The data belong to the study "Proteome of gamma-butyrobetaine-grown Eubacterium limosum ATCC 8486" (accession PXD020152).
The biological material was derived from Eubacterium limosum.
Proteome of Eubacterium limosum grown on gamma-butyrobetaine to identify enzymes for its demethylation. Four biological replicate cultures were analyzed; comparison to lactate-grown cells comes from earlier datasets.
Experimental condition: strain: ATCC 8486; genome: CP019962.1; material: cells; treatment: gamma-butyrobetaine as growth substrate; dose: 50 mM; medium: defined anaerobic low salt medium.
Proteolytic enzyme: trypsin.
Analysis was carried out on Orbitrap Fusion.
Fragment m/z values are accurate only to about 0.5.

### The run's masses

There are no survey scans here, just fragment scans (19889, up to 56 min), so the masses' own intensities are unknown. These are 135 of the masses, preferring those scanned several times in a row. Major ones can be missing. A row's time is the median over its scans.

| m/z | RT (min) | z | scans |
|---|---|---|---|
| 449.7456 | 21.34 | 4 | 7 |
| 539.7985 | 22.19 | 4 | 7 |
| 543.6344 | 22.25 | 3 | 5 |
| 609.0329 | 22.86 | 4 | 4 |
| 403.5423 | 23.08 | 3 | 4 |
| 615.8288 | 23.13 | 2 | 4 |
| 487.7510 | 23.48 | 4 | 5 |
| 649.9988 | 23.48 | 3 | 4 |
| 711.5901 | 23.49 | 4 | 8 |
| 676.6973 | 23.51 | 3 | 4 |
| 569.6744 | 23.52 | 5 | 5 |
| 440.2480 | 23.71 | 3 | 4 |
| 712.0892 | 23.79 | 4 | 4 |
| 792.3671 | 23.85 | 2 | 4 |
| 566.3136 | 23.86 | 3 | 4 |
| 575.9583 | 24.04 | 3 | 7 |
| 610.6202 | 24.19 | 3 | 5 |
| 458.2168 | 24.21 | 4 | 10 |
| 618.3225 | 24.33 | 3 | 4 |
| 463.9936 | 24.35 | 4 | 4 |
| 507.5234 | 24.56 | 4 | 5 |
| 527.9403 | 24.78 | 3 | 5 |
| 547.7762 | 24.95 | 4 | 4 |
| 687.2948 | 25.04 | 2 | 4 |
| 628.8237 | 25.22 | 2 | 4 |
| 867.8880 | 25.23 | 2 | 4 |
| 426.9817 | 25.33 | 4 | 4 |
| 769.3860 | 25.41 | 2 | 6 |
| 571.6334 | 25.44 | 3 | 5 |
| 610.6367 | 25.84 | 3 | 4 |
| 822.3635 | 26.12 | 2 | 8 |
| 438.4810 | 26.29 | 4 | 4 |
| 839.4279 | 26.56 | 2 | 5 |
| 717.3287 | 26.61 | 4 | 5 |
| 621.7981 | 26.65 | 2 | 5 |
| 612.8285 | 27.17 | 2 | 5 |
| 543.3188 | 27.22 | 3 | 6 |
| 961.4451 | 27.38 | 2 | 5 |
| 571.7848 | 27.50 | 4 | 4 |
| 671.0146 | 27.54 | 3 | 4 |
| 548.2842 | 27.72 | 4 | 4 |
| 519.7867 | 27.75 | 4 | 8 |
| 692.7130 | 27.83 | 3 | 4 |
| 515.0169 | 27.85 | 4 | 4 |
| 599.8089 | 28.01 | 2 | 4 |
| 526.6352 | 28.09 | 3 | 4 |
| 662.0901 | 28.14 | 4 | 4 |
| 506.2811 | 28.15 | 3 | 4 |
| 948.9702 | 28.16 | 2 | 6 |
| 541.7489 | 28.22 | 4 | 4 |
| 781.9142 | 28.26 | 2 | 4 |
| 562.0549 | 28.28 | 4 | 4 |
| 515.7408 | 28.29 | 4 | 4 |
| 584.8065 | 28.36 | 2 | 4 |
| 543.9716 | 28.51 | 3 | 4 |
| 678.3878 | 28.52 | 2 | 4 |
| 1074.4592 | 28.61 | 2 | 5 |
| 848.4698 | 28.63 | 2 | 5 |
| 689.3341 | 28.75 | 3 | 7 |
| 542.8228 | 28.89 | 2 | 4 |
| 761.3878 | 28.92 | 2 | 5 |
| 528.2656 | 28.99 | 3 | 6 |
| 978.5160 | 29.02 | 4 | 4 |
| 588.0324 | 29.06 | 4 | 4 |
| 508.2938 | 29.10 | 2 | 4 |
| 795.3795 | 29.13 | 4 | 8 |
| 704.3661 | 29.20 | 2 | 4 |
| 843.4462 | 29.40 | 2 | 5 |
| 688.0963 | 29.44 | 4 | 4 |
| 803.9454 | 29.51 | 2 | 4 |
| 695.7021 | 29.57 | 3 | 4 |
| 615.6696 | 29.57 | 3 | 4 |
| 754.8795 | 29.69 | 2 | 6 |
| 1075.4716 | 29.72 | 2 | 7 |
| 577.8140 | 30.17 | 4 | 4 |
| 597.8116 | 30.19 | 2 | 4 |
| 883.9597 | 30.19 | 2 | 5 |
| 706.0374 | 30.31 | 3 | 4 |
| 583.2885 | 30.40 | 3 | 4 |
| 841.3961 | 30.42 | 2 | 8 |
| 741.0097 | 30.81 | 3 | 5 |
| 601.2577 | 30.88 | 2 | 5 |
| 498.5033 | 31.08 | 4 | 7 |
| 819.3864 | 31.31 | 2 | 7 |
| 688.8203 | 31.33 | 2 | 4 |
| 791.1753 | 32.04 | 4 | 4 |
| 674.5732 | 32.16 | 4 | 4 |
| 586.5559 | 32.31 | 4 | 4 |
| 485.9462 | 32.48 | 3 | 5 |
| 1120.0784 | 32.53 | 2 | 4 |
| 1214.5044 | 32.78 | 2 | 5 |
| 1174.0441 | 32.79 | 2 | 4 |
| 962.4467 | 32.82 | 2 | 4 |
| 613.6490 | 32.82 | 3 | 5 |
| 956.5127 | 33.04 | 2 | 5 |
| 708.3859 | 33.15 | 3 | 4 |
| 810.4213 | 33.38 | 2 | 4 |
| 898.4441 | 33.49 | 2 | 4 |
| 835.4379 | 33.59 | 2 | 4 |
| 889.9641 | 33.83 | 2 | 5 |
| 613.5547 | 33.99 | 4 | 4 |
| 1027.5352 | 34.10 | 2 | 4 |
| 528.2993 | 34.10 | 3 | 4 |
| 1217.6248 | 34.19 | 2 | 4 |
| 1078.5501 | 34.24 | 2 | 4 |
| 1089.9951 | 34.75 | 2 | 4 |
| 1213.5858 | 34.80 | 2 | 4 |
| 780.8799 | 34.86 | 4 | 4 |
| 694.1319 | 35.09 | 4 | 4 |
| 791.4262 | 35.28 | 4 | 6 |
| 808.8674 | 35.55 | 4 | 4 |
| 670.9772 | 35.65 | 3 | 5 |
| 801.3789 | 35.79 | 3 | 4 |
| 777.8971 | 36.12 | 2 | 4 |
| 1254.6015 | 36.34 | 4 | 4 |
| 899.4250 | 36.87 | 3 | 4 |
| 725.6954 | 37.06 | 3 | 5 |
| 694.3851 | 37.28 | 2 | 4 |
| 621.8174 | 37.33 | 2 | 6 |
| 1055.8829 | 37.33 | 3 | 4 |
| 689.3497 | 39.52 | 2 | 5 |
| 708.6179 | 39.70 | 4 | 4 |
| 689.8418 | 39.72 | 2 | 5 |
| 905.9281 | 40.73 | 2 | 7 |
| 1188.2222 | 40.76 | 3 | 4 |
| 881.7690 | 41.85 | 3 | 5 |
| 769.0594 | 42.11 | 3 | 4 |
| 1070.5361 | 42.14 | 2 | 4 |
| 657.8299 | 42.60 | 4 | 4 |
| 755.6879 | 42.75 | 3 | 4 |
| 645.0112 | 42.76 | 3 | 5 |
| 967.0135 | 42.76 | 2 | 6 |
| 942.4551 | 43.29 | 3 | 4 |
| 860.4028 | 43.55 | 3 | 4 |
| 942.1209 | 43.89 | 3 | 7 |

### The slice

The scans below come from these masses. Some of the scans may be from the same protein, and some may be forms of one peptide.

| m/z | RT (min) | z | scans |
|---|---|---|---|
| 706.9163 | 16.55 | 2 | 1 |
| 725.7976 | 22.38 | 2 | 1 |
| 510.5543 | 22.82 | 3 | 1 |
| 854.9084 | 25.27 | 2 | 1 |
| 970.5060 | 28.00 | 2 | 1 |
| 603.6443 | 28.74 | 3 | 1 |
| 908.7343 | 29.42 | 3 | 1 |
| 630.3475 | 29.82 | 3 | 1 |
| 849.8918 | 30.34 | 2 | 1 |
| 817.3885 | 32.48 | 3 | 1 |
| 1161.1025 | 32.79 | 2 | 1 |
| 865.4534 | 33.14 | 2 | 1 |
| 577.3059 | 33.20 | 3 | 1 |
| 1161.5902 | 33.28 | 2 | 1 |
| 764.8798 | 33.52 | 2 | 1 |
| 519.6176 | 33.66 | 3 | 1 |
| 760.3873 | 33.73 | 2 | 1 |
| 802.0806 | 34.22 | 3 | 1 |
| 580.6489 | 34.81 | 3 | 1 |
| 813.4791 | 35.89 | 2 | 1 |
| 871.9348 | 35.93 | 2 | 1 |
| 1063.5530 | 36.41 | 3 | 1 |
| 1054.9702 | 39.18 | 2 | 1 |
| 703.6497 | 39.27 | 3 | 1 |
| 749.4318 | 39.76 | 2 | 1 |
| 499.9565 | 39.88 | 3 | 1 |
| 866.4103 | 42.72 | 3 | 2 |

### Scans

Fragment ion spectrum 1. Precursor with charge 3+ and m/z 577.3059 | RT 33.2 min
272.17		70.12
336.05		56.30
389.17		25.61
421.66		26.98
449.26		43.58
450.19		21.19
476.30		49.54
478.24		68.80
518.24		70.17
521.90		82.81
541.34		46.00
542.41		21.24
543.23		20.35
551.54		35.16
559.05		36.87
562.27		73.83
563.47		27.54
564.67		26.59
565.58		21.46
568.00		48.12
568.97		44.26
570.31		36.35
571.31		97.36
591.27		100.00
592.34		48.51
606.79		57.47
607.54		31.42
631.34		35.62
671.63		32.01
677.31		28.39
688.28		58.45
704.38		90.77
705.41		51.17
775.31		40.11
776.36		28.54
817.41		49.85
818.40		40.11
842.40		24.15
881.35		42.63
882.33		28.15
Match: ISIEEAQALSGIEDVR, probability 0.90
Identified fragments: 389.17 is y3+, 421.66 is b8++, 478.24 is b9++, 518.24 is y4+, 521.90 is b10++, 571.31 is parent-H2O+++, 606.79 is b12++, 631.34 is y5+, 671.63 is b13++, 688.28 is y6+, 775.31 is y7+, 842.40 is b8+

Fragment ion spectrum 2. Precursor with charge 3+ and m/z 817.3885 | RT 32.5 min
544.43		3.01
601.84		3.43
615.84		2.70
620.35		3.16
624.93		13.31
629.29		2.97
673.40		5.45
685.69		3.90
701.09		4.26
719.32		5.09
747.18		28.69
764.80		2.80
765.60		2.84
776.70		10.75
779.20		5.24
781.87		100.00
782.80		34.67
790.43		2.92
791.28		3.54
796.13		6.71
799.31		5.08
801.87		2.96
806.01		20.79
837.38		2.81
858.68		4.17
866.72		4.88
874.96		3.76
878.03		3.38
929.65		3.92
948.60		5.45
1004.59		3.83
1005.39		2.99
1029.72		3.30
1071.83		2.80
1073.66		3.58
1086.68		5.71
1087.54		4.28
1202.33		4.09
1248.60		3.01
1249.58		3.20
Match: EQHSTINYNDPFGEVVDISASK, probability 0.90
Identified fragments: 620.35 is y6+, 624.93 is y12++, 719.32 is y7+, 878.03 is y16++, 1004.59 is y10+, 1005.39 is y10+ 13C, 1073.66 is b19++, 1248.60 is y12+

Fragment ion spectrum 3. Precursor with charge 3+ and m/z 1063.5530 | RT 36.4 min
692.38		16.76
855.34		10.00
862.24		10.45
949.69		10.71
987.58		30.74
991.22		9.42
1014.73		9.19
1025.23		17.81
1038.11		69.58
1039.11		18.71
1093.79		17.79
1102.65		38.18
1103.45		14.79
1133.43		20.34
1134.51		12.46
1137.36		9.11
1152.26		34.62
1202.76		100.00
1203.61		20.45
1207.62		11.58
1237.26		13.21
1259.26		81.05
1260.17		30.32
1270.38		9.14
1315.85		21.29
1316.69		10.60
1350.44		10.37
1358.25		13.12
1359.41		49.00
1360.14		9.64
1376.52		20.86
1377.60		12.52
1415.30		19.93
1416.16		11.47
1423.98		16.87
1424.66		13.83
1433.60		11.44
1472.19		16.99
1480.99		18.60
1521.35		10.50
Match: DILESLITVEPLRKDEETEENFNINVK as its M+1 isotope, probability 0.99
Identified fragments: 855.34 is y14++, 862.24 is b15++, 949.69 is y24+++, 987.58 is y25+++, 991.22 is b17++, 1014.73 is b26+++, 1025.23 is y26+++, 1038.11 is y17++, 1102.65 is y18++, 1152.26 is y19++, 1202.76 is y20++, 1207.62 is y10+, 1259.26 is y21++, 1315.85 is y22++, 1358.25 is b23++, 1359.41 is y23++, 1423.98 is y24++, 1521.35 is b26++

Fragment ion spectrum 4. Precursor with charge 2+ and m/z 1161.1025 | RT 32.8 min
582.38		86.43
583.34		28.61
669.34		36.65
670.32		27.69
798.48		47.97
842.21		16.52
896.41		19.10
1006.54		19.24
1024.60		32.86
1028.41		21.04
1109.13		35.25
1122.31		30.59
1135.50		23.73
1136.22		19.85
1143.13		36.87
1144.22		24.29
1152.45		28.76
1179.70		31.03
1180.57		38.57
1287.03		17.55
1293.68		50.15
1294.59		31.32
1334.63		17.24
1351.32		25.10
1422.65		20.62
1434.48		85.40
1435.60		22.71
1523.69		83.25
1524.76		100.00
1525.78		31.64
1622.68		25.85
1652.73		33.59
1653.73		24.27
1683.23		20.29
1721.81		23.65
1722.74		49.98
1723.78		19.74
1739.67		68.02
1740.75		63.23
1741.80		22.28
Match: IEDDILVTENGPENLSPQIPK, probability 0.90
Identified fragments: 582.38 is y5+, 583.34 is y5+ 13C, 669.34 is y6+, 798.48 is b7+, 896.41 is y8+, 1028.41 is b9+, 1122.31 is y10+, 1179.70 is y11+, 1293.68 is y12+, 1294.59 is y12+ 13C, 1422.65 is y13+, 1523.69 is y14+, 1622.68 is y15+, 1652.73 is b15+, 1653.73 is b15+ 13C, 1721.81 is b16-H2O+, 1739.67 is b16+, 1740.75 is b16+ 13C

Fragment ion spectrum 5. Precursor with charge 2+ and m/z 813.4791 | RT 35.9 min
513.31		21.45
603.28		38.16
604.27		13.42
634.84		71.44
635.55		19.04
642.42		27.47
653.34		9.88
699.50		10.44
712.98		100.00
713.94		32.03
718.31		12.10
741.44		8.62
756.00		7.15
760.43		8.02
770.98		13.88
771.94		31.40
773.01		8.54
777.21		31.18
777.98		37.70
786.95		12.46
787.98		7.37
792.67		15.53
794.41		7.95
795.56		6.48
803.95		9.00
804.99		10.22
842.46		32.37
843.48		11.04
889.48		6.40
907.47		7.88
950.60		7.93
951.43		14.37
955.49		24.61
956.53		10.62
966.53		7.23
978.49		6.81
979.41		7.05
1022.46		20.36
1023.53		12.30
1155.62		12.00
Match: DILESLITVEPLRK, probability 0.99
Identified fragments: 513.31 is y4+, 642.42 is y5+, 653.34 is b6-H2O+, 699.50 is y12++, 741.44 is y6+, 756.00 is y13++, 842.46 is y7+, 843.48 is y7+ 13C, 955.49 is y8+, 956.53 is y8+ 13C, 966.53 is b9-H2O+, 1155.62 is y10+

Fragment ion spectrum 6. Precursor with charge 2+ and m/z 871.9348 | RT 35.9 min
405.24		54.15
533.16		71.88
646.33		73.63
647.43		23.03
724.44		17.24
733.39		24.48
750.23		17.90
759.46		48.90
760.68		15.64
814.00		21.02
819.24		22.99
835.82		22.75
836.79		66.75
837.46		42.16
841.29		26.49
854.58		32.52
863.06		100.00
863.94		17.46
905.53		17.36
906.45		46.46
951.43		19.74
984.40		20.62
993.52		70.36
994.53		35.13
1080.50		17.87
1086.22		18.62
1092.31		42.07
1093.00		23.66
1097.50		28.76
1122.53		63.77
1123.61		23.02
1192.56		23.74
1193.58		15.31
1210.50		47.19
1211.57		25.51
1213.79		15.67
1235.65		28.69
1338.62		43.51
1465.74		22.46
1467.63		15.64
Match: YNTELESFILQETR, probability 0.99
Identified fragments: 405.24 is y3+, 533.16 is y4+, 646.33 is y5+, 647.43 is y5+ 13C, 724.44 is y12-H2O++, 733.39 is b6-NH3+ or y12++, 750.23 is b6+, 759.46 is y6+, 819.24 is b7-H2O+, 837.46 is b7+, 863.06 is parent-H2O++, 906.45 is y7+, 984.40 is b8+, 993.52 is y8+, 994.53 is y8+ 13C, 1080.50 is b9-NH3+, 1097.50 is b9+, 1122.53 is y9+, 1123.61 is y9+ 13C, 1192.56 is b10-H2O+, 1210.50 is b10+, 1211.57 is b10+ 13C, 1235.65 is y10+, 1338.62 is b11+, 1465.74 is y12+, 1467.63 is b12+

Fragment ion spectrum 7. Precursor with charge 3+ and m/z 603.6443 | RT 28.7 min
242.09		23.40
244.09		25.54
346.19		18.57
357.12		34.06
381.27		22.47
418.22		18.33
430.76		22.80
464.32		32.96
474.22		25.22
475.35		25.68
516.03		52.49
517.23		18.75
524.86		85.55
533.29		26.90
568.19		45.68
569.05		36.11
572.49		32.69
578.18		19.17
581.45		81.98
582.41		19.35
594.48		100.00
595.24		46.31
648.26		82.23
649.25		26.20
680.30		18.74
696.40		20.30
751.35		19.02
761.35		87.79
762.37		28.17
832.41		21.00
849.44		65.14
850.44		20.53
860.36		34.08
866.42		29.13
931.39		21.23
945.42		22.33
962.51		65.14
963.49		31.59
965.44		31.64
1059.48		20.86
Match: ELNEHGVGLVLDDGVSR, probability 0.99
Identified fragments: 244.09 is y2-H2O+, 357.12 is b3+, 381.27 is y7++ or b7-H2O++, 418.22 is y4+, 430.76 is y8++, 475.35 is b9++, 516.03 is y10++, 524.86 is b10++, 533.29 is y5+, 572.49 is b11-H2O++, 581.45 is b11++, 648.26 is y6+, 649.25 is y6+ 13C, 680.30 is b6+, 696.40 is b13++, 751.35 is a7+, 761.35 is y7+, 762.37 is y7+ 13C, 860.36 is y8+, 931.39 is b9-H2O+

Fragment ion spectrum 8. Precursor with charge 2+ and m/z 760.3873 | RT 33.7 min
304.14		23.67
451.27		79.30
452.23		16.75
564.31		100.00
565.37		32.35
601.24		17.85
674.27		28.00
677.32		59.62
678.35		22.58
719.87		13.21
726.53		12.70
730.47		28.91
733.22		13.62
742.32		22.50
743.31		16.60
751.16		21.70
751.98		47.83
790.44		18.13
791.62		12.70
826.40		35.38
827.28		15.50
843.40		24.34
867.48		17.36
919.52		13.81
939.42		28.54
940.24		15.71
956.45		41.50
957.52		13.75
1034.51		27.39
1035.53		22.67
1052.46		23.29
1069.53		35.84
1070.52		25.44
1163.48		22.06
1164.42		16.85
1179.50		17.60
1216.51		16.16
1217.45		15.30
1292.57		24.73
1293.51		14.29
Match: LNEEDEIILFER, probability 0.99
Identified fragments: 304.14 is y2+, 451.27 is y3+, 452.23 is y3+ 13C, 564.31 is y4+, 565.37 is y4+ 13C, 601.24 is b5+, 677.32 is y5+, 678.35 is y5+ 13C, 790.44 is y6+, 843.40 is b7+, 919.52 is y7+, 939.42 is b8-NH3+, 940.24 is b8-NH3+ 13C, 956.45 is b8+, 957.52 is b8+ 13C, 1034.51 is y8+, 1035.53 is y8+ 13C, 1052.46 is b9-NH3+, 1069.53 is b9+, 1070.52 is b9+ 13C, 1163.48 is y9+, 1164.42 is y9+ 13C, 1216.51 is b10+, 1217.45 is b10+ 13C, 1292.57 is y10+, 1293.51 is y10+ 13C

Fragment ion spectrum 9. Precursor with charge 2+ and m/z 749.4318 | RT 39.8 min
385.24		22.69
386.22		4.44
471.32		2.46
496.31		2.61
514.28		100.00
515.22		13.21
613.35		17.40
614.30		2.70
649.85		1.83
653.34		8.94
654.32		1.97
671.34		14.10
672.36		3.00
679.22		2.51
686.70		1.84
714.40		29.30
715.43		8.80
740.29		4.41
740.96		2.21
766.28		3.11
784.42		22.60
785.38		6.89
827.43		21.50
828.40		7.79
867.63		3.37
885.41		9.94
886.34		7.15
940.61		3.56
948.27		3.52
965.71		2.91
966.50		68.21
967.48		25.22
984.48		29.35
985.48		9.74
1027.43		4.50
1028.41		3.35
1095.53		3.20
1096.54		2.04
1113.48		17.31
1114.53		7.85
Against scan 5, the neutral mass is about 128.09 Da lighter. Moved by the same mass: that scan's y4+ to 385.24 (y3+ here), y5+ to 514.28 (y4+ here), y6+ to 613.35 (y5+ here), y7+ to 714.40 (y6+ here), y8+ to 827.43 (y7+ here).
Match: DILESLITVEPLR, probability 0.99
Identified fragments: 385.24 is y3+, 386.22 is y3+ 13C, 496.31 is y4-H2O+, 514.28 is y4+, 515.22 is y4+ 13C, 613.35 is y5+, 614.30 is y5+ 13C, 653.34 is b6-H2O+, 671.34 is b6+, 672.36 is b6+ 13C, 714.40 is y6+, 715.43 is y6+ 13C, 784.42 is b7+, 785.38 is b7+ 13C, 827.43 is y7+, 828.40 is y7+ 13C, 885.41 is b8+, 886.34 is b8+ 13C, 940.61 is y8+, 966.50 is b9-H2O+, 967.48 is b9-H2O+ 13C, 984.48 is b9+, 985.48 is b9+ 13C, 1095.53 is b10-H2O+, 1096.54 is b10-H2O+ 13C, 1113.48 is b10+, 1114.53 is b10+ 13C

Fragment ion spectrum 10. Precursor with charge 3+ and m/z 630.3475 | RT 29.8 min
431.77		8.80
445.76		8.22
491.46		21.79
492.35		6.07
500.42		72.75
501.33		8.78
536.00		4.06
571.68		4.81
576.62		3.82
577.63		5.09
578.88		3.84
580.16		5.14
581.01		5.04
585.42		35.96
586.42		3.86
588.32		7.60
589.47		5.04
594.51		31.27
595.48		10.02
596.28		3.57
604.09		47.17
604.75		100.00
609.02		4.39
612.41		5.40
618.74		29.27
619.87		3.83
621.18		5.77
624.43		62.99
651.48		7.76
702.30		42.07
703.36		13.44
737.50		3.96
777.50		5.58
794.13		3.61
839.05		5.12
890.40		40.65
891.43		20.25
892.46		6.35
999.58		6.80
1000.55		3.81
Match: VLADHLAGLPTVNN(+0.98)GLQR, probability 0.90
Identified fragments: 445.76 is b9++, 491.46 is y9-H2O++, 500.42 is y9++, 585.42 is y11++, 588.32 is y5+, 594.51 is b12++, 624.43 is parent-H2O+++, 651.48 is b13++, 702.30 is y6+, 703.36 is y6+ 13C, 777.50 is b8+, 794.13 is b16++, 839.05 is y16++, 890.40 is b9+, 891.43 is b9+ 13C, 999.58 is y9+, 1000.55 is y9+ 13C

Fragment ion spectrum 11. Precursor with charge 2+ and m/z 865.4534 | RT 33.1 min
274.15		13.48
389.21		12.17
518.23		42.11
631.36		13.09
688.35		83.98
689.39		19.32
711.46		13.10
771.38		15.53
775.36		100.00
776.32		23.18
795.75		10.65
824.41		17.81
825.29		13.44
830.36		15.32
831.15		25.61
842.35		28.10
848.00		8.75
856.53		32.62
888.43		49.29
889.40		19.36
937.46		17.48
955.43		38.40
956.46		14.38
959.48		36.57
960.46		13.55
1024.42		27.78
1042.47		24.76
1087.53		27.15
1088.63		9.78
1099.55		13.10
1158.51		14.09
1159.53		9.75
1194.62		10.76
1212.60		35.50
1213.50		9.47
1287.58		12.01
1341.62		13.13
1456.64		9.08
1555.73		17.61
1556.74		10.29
Same neutral mass as scan 1, at another charge and at about the same time. Recurring here: scan 1's b8+, y3+, y4+, y5+, y6+ and y7+.
Match: ISIEEAQALSGIEDVR, probability 0.99
Identified fragments: 274.15 is y2+, 389.21 is y3+, 518.23 is y4+, 631.36 is y5+, 688.35 is y6+, 689.39 is y6+ 13C, 771.38 is b7+, 775.36 is y7+, 776.32 is y7+ 13C, 824.41 is b8-H2O+, 842.35 is b8+, 856.53 is parent-H2O++, 888.43 is y8+, 889.40 is y8+ 13C, 937.46 is b9-H2O+, 955.43 is b9+, 956.46 is b9+ 13C, 959.48 is y9+, 960.46 is y9+ 13C, 1024.42 is b10-H2O+, 1042.47 is b10+, 1087.53 is y10+, 1088.63 is y10+ 13C, 1099.55 is b11+, 1158.51 is y11+, 1159.53 is y11+ 13C, 1194.62 is b12-H2O+, 1212.60 is b12+, 1213.50 is b12+ 13C, 1287.58 is y12+, 1341.62 is b13+, 1456.64 is b14+, 1555.73 is b15+, 1556.74 is b15+ 13C

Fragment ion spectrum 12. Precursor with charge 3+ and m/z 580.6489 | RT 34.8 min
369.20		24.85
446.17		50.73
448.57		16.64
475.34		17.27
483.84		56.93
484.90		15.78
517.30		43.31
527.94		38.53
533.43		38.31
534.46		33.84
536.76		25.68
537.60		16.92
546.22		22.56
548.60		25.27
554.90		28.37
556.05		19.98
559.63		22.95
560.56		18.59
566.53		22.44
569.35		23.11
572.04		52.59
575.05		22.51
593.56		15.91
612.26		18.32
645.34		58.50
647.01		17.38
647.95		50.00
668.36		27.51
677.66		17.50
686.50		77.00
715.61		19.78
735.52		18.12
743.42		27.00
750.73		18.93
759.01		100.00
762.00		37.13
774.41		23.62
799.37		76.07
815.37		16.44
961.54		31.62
Match: AALLDALNLAEQANNAK, probability 0.99
Identified fragments: 369.20 is b4+, 446.17 is y4+, 448.57 is b9++, 483.84 is b10++, 517.30 is y5+, 536.76 is y10++, 548.60 is b11++, 593.56 is y11++, 612.26 is b12++, 645.34 is y6+, 647.95 is b13++, 668.36 is b7+, 686.50 is y13++, 762.00 is b15++, 774.41 is y7+, 799.37 is y15++

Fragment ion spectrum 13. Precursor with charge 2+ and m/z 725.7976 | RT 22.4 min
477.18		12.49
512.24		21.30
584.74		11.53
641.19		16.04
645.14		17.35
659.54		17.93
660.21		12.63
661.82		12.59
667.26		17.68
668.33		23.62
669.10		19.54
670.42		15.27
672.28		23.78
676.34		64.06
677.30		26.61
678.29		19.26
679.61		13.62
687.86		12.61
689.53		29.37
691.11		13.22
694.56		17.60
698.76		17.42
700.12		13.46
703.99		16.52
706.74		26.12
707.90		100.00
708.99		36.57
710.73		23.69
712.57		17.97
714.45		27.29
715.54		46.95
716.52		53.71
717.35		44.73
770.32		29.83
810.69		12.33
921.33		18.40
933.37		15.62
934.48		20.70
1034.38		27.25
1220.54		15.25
Match: ETGETYEESYDK, probability 0.99
Identified fragments: 512.24 is y4+, 641.19 is y5+, 716.52 is parent-H2O++, 770.32 is y6+, 921.33 is b8-H2O+, 933.37 is y7+, 1034.38 is y8+, 1220.54 is y10+

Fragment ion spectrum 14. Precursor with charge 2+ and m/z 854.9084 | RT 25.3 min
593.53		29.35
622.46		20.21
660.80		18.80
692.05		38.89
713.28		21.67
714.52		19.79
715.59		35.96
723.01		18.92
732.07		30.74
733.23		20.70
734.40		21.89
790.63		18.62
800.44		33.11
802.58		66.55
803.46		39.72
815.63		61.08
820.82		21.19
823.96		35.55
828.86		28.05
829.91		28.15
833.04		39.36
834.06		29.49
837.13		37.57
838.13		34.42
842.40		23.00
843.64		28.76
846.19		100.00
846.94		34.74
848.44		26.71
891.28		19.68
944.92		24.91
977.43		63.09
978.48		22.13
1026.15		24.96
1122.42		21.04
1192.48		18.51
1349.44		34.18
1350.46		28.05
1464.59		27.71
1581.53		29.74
Match: KDEETEENFNINVK, probability 0.99
Identified fragments: 732.07 is b6+, 734.40 is y6+, 790.63 is y13++, 846.19 is parent-H2O++, 848.44 is y7+, 977.43 is y8+, 978.48 is y8+ 13C, 1122.42 is b9+, 1349.44 is b11+, 1350.46 is b11+ 13C

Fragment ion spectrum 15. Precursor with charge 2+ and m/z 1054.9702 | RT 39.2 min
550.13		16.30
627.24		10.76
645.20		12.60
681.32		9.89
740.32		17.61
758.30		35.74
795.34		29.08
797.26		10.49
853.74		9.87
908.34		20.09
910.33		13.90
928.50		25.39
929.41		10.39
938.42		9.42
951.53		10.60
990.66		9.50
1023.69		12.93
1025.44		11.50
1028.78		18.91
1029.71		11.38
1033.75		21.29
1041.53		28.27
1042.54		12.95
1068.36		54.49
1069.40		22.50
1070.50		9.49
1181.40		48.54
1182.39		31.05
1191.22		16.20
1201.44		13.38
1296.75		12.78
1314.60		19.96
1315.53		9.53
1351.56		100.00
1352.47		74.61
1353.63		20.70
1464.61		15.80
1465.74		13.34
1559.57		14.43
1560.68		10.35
Match: DDDGELIGLLC(+57.02)LNMDC(+57.02)QK, probability 0.99
Identified fragments: 550.13 is y4+, 627.24 is b6-H2O+, 645.20 is b6+, 681.32 is y5+, 740.32 is b7-H2O+, 758.30 is b7+, 795.34 is y6+, 797.26 is b8-H2O+, 908.34 is y7+, 910.33 is b9-H2O+, 928.50 is b9+, 929.41 is b9+ 13C, 1041.53 is b10+, 1042.54 is b10+ 13C, 1068.36 is y8+, 1069.40 is y8+ 13C, 1181.40 is y9+, 1182.39 is y9+ 13C, 1201.44 is b11+, 1314.60 is b12+, 1315.53 is b12+ 13C, 1351.56 is y11+, 1352.47 is y11+ 13C, 1464.61 is y12+, 1465.74 is y12+ 13C, 1559.57 is b14+

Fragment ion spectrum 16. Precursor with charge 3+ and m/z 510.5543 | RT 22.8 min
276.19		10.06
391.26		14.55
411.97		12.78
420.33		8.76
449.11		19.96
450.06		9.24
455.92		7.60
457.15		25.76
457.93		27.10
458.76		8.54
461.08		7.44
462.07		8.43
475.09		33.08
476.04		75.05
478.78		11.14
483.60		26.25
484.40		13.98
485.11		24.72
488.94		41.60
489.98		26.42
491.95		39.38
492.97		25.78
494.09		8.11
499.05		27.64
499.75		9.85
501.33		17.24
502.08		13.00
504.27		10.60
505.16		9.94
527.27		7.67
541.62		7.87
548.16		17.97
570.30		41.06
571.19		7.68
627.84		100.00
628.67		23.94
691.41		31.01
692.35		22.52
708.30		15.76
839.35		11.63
Match: FKDYHMC(+57.02)VGC(+57.02)GR, probability 0.99
Identified fragments: 276.19 is b2+, 391.26 is b3+, 411.97 is b6++, 420.33 is y7++, 449.11 is y4+, 488.94 is y8++, 491.95 is b7++, 541.62 is b8++, 548.16 is y5+, 627.84 is y10++, 691.41 is b5+, 708.30 is y6+, 839.35 is y7+

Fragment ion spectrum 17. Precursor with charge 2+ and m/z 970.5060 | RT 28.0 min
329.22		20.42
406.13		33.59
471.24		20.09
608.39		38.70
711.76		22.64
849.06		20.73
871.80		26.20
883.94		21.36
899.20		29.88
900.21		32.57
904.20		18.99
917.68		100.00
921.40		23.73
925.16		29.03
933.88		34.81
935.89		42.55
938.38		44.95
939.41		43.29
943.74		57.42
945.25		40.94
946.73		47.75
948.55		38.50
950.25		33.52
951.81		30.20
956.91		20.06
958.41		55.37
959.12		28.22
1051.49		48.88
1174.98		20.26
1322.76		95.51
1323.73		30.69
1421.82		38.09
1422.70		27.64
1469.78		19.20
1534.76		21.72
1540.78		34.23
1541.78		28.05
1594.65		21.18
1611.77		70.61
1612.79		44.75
Match: NQYIVGTLTENVHAAPGR, probability 0.99
Identified fragments: 329.22 is y3+, 406.13 is b3+, 471.24 is y5+, 608.39 is y6+, 711.76 is y14++, 950.25 is y9+, 1051.49 is y10+, 1322.76 is y13+, 1323.73 is y13+ 13C, 1421.82 is y14+, 1422.70 is y14+ 13C, 1469.78 is b13+, 1534.76 is y15+, 1540.78 is b14+, 1541.78 is b14+ 13C, 1594.65 is b15-NH3+, 1611.77 is b15+, 1612.79 is b15+ 13C

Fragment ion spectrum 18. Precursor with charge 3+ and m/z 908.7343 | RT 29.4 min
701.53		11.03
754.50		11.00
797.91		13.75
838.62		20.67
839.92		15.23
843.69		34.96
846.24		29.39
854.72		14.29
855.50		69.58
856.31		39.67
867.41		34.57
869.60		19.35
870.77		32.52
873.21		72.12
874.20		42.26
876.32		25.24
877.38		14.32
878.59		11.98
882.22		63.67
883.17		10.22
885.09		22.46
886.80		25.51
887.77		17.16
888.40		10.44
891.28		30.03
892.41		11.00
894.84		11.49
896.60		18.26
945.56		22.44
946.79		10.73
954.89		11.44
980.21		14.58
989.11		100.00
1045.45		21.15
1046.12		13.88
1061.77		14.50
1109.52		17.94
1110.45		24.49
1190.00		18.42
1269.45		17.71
Match: TSASC(+57.02)QISGFTDM(+15.99)AGGMSFRPTAGDR, probability 0.55; else TSASC(+57.02)QISGFTDMAGGM(+15.99)SFRPTAGDR, probability 0.35
Identified fragments, taking the likeliest candidate: 843.69 is y16++, 846.24 is y24+++, 945.56 is y18++, 989.11 is y19++, 1045.45 is y20++, 1109.52 is y21++, 1190.00 is y22++ or b23++

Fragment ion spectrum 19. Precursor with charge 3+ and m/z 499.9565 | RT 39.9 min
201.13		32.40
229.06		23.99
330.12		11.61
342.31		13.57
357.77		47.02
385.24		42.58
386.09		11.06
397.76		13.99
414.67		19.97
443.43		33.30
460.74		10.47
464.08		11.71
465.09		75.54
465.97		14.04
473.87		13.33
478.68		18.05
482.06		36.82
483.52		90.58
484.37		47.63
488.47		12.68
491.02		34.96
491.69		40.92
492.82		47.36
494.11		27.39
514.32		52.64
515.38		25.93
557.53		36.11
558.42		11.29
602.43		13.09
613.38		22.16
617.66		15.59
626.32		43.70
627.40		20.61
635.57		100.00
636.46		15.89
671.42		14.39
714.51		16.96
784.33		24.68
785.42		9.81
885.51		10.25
The same neutral mass as scan 9, in a different charge state and at about the same time. Recurring here: scan 9's b6+, b7+, b8+, y3+, y4+, y5+ and y6+.
Match: DILESLITVEPLR, probability 0.99
Identified fragments: 201.13 is a2+, 229.06 is b2+, 342.31 is b3+, 357.77 is y6++, 385.24 is y3+, 386.09 is y3+ 13C, 414.67 is y7++, 443.43 is b8++, 492.82 is b9++, 494.11 is parent-H2O+++, 514.32 is y4+, 557.53 is b10++, 613.38 is y5+, 635.57 is y11++, 671.42 is b6+, 714.51 is y6+, 784.33 is b7+, 785.42 is b7+ 13C, 885.51 is b8+

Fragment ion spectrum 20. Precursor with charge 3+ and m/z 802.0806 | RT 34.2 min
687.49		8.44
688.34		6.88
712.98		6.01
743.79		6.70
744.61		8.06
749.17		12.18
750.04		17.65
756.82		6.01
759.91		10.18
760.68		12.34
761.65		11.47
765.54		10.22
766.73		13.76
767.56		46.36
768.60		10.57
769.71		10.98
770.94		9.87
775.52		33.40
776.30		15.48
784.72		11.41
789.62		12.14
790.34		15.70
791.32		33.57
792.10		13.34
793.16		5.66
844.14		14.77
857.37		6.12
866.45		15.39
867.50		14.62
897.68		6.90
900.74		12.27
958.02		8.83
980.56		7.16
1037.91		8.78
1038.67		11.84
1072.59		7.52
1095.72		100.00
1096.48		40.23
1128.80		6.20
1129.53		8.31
Match: TLDC(+57.02)DLSILTMGVKPESGLAQR, probability 0.90
Identified fragments: 687.49 is y13++, 743.79 is y14++, 765.54 is b14-H2O++, 844.14 is y16++, 857.37 is y8+, 900.74 is y17++, 958.02 is y18++, 1037.91 is y19++, 1095.72 is y20++

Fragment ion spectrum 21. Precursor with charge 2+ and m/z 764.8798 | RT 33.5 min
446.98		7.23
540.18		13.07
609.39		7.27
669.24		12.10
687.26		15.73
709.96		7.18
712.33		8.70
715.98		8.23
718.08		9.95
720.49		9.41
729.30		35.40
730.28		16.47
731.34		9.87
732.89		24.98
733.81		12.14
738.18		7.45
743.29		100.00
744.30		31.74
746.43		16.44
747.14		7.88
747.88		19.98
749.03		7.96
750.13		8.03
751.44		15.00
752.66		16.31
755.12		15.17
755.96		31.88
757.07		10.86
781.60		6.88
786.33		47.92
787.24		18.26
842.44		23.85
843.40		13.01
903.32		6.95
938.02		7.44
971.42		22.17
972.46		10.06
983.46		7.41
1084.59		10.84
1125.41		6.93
Match: N(+0.98)DLTLEVPEINDR, probability 0.90
Identified fragments: 540.18 is b5-H2O+, 669.24 is b6-H2O+, 687.26 is b6+, 743.29 is y6+, 744.30 is y6+ 13C, 755.96 is parent-H2O++, 786.33 is b7+, 787.24 is b7+ 13C, 842.44 is y7+, 843.40 is y7+ 13C, 971.42 is y8+, 972.46 is y8+ 13C, 1084.59 is y9+, 1125.41 is b10+

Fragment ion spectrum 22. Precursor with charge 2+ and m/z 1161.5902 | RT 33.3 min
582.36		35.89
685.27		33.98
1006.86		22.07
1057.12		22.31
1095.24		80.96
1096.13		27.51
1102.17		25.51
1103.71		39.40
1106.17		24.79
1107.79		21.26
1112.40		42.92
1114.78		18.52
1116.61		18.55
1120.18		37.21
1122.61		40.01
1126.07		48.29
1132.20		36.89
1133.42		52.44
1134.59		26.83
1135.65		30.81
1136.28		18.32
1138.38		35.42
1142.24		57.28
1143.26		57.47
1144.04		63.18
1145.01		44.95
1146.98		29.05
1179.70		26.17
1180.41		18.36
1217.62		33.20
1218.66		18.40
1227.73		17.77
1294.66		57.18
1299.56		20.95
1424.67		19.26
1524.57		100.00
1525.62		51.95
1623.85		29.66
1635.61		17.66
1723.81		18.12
Against scan 4, this peptide measures about 0.98 Da heavier. The peaks in common include that scan's y5+, y10+ and y11+.
Match: IEDDILVTEN(+0.98)GPENLSPQIPK, probability 0.90
Identified fragments: 582.36 is y5+, 1122.61 is y10+, 1179.70 is y11+, 1294.66 is y12+, 1524.57 is y14+, 1525.62 is y14+ 13C, 1623.85 is y15+, 1723.81 is b16-NH3+

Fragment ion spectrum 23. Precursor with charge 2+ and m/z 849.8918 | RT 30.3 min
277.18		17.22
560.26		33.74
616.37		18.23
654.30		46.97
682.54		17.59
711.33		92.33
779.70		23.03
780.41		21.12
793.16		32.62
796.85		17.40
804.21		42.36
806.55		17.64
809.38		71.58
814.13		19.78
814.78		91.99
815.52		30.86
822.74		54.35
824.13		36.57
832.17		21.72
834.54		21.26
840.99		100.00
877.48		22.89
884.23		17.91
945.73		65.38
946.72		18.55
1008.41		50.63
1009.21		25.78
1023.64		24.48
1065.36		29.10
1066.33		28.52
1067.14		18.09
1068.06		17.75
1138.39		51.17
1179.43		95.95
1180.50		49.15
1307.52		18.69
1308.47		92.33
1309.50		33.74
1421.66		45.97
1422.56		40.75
Match: IYLENGGFEDSYYK as its M+1 isotope, probability 0.99
Identified fragments: 277.18 is b2+, 560.26 is y4+, 616.37 is b5-NH3+, 711.33 is y12++, 793.16 is y13++, 804.21 is y6+, 877.48 is b8-NH3+, 1008.41 is y8+, 1009.21 is y8+ 13C, 1065.36 is y9+, 1138.39 is b10+, 1179.43 is y10+, 1180.50 is y10+ 13C, 1308.47 is y11+, 1309.50 is y11+ 13C, 1421.66 is y12+, 1422.56 is y12+ 13C

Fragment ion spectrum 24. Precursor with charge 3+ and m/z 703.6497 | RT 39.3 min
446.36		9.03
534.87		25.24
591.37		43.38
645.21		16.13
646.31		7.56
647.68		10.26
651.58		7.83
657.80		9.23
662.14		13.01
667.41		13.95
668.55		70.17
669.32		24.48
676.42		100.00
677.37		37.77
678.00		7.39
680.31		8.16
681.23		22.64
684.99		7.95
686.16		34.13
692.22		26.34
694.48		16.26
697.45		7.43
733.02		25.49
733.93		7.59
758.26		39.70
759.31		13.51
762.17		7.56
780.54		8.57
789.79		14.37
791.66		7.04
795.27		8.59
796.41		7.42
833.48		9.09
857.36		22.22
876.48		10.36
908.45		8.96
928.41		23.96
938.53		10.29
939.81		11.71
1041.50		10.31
The same neutral mass as scan 15, in a different charge state and at about the same time. Recurring here: that scan's b6+, b7+, b9+, b10+, y5+, y6+ and y7+.
Match: DDDGELIGLLC(+57.02)LNMDC(+57.02)QK, probability 0.99
Identified fragments: 534.87 is y8++, 591.37 is y9++, 645.21 is b6+, 646.31 is b6+ 13C, 647.68 is y10++, 657.80 is b12++, 667.41 is y11-H2O++, 676.42 is y11++, 681.23 is y5+, 733.02 is y12++, 758.26 is b7+, 759.31 is b7+ 13C, 780.54 is b14++ or y13-H2O++, 789.79 is y13++, 795.27 is y6+, 908.45 is y7+, 928.41 is b9+, 939.81 is y16++, 1041.50 is b10+

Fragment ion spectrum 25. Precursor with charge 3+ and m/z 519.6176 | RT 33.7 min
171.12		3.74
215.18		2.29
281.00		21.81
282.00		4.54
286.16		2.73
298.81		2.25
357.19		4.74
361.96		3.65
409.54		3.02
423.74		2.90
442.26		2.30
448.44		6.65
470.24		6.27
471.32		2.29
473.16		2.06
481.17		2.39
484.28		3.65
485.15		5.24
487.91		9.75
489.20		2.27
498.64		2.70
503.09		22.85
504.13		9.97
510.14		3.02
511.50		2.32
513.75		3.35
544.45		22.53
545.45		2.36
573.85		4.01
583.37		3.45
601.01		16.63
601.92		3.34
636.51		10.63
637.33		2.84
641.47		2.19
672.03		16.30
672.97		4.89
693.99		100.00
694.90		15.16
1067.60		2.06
Match: GIDAILENLKPDMK, probability 0.90
Identified fragments: 171.12 is b2+, 286.16 is b3+, 357.19 is b4+, 473.16 is y4-NH3+, 487.91 is y8++, 513.75 is parent-H2O+++, 544.45 is y9++, 573.85 is b11-H2O++, 583.37 is b6+, 601.01 is y10++, 636.51 is y11++, 693.99 is y12++, 1067.60 is b10+

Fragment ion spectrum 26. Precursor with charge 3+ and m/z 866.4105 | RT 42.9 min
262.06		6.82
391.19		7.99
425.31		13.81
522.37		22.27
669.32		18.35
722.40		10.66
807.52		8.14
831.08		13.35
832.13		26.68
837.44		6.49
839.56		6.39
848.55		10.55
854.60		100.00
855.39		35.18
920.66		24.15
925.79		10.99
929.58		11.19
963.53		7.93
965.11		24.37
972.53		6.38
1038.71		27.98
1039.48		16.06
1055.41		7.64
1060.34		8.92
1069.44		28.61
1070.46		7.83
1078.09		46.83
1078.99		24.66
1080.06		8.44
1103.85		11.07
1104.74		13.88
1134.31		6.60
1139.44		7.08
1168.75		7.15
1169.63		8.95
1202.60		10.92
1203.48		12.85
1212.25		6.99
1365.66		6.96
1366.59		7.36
Match: EVLTPVSESLFYFTEDAFMESR, probability 0.90
Identified fragments: 391.19 is y3+, 425.31 is b4-H2O+, 522.37 is y4+ or b5-H2O+, 669.32 is y5+, 722.40 is y6-H2O+, 807.52 is b14++, 920.66 is b16-H2O++, 929.58 is b16++, 965.11 is b17++, 1038.71 is b18++, 1069.44 is y18-NH3++ or y18-H2O++, 1078.09 is y18++, 1103.85 is b19++, 1168.75 is b20++, 1202.60 is b11+, 1212.25 is b21++, 1365.66 is b12+, 1366.59 is b12+ 13C

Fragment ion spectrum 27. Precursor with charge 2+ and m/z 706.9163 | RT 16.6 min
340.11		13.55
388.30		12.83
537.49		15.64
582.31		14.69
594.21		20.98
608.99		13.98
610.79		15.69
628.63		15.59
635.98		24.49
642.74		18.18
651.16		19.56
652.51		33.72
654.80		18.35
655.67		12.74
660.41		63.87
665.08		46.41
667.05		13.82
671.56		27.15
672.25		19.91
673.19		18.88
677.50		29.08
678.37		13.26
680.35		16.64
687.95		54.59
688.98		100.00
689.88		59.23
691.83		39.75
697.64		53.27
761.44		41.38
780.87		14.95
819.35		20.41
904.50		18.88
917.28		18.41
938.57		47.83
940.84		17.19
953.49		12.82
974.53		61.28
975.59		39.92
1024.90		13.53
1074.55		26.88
Match: ILIVGGVTGGASAAAR, probability 0.99
Identified fragments: 388.30 is y4+, 537.49 is y13++, 652.51 is b7+, 660.41 is y8+, 697.64 is parent-H2O++, 761.44 is y9+, 938.57 is b11+, 974.53 is y12+, 975.59 is y12+ 13C

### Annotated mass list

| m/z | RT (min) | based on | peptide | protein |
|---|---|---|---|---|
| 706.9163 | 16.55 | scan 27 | ILIVGGVTGGASAAAR | CoA-disulfide reductase (A0AAC9QU30) |
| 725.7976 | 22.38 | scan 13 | ETGETYEESYDK | CoA-disulfide reductase (A0AAC9QU30) |
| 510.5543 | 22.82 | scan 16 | FKDYHMC(+57.02)VGC(+57.02)GR | Anaerobic sulfite reductase subunit A (A0AAC9W4G6) |
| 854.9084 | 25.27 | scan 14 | KDEETEENFNINVK | Helix-turn-helix transcriptional regulator (A0AAC9QXM9) |
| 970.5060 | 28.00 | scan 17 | NQYIVGTLTENVHAAPGR | Molybdopterin molybdenumtransferase (A0ABT5UL36) |
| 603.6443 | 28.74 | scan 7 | ELNEHGVGLVLDDGVSR | CoA-disulfide reductase (A0AAC9QU30) |
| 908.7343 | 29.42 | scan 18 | TSASC(+57.02)QISGFTDM(+15.99)AGGMSFRPTAGDR (site uncertain) | Anaerobic sulfite reductase subunit A (A0AAC9W4G6) |
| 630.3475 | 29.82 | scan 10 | VLADHLAGLPTVNN(+0.98)GLQR | CoA-disulfide reductase (A0AAC9QU30) |
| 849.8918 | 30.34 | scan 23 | IYLENGGFEDSYYK as its M+1 isotope | Anaerobic sulfite reductase subunit A (A0AAC9W4G6) |
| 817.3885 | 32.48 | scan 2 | EQHSTINYNDPFGEVVDISASK | Circadian input-output histidine kinase CikA (A0AAC9QRR0) |
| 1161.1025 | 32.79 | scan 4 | IEDDILVTENGPENLSPQIPK | Xaa-Pro aminopeptidase (A0AAC9QV69) |
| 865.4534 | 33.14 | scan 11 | ISIEEAQALSGIEDVR | Xaa-Pro aminopeptidase (A0AAC9QV69) |
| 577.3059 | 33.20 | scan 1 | ISIEEAQALSGIEDVR | Xaa-Pro aminopeptidase (A0AAC9QV69) |
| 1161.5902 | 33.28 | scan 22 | IEDDILVTEN(+0.98)GPENLSPQIPK | Xaa-Pro aminopeptidase (A0AAC9QV69) |
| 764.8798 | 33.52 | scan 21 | N(+0.98)DLTLEVPEINDR | Anaerobic sulfite reductase subunit A (A0AAC9W4G6) |
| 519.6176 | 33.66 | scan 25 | GIDAILENLKPDMK | Xaa-Pro aminopeptidase (A0AAC9QV69) |
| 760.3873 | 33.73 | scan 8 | LNEEDEIILFER | CoA-disulfide reductase (A0AAC9QU30) |
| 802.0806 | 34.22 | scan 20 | TLDC(+57.02)DLSILTMGVKPESGLAQR | CoA-disulfide reductase (A0AAC9QU30) |
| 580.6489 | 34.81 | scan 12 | AALLDALNLAEQANNAK | Circadian input-output histidine kinase CikA (A0AAC9QRR0) |
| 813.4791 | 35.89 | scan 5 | DILESLITVEPLRK | Helix-turn-helix transcriptional regulator (A0AAC9QXM9) |
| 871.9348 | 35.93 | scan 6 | YNTELESFILQETR | Xaa-Pro aminopeptidase (A0AAC9QV69) |
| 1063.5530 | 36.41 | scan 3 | DILESLITVEPLRKDEETEENFNINVK as its M+1 isotope | Helix-turn-helix transcriptional regulator (A0AAC9QXM9) |
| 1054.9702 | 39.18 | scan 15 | DDDGELIGLLC(+57.02)LNMDC(+57.02)QK | Helix-turn-helix transcriptional regulator (A0AAC9QXM9) |
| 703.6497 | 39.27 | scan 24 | DDDGELIGLLC(+57.02)LNMDC(+57.02)QK | Helix-turn-helix transcriptional regulator (A0AAC9QXM9) |
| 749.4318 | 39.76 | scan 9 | DILESLITVEPLR | Helix-turn-helix transcriptional regulator (A0AAC9QXM9) |
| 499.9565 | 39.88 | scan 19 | DILESLITVEPLR | Helix-turn-helix transcriptional regulator (A0AAC9QXM9) |
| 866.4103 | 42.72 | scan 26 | EVLTPVSESLFYFTEDAFMESR | Anaerobic sulfite reductase subunit A (A0AAC9W4G6) |

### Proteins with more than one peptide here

- Scans 1, 4, 6, 11, 22 and 25: 4 peptides of Xaa-Pro aminopeptidase (B2M23_14130, A0AAC9QV69). These scans cover residues 93-122, 186-199 and 379-399 of its 410 residues.
- Scans 2 and 12: 2 peptides of Circadian input-output histidine kinase CikA (B2M23_02665, A0AAC9QRR0). These scans cover residues 68-89 and 384-400 of its 779 residues.
- Scans 3, 5, 9, 14, 15, 19 and 24: 5 peptides of Helix-turn-helix transcriptional regulator (B2M23_18825, A0AAC9QXM9). These scans cover residues 95-112 and 118-144 of its 215 residues.
- Scans 7, 8, 10, 13, 20 and 27: 6 peptides of CoA-disulfide reductase (B2M23_09010, A0AAC9QU30). These scans cover residues 4-19, 23-34, 96-107, 201-217, 232-253 and 316-333 of its 560 residues.
- Scans 16, 18, 21, 23 and 26: 5 peptides of Anaerobic sulfite reductase subunit A (B2M23_17880, A0AAC9W4G6). These scans cover residues 64-85, 109-122, 195-207, 261-286 and 302-313 of its 348 residues.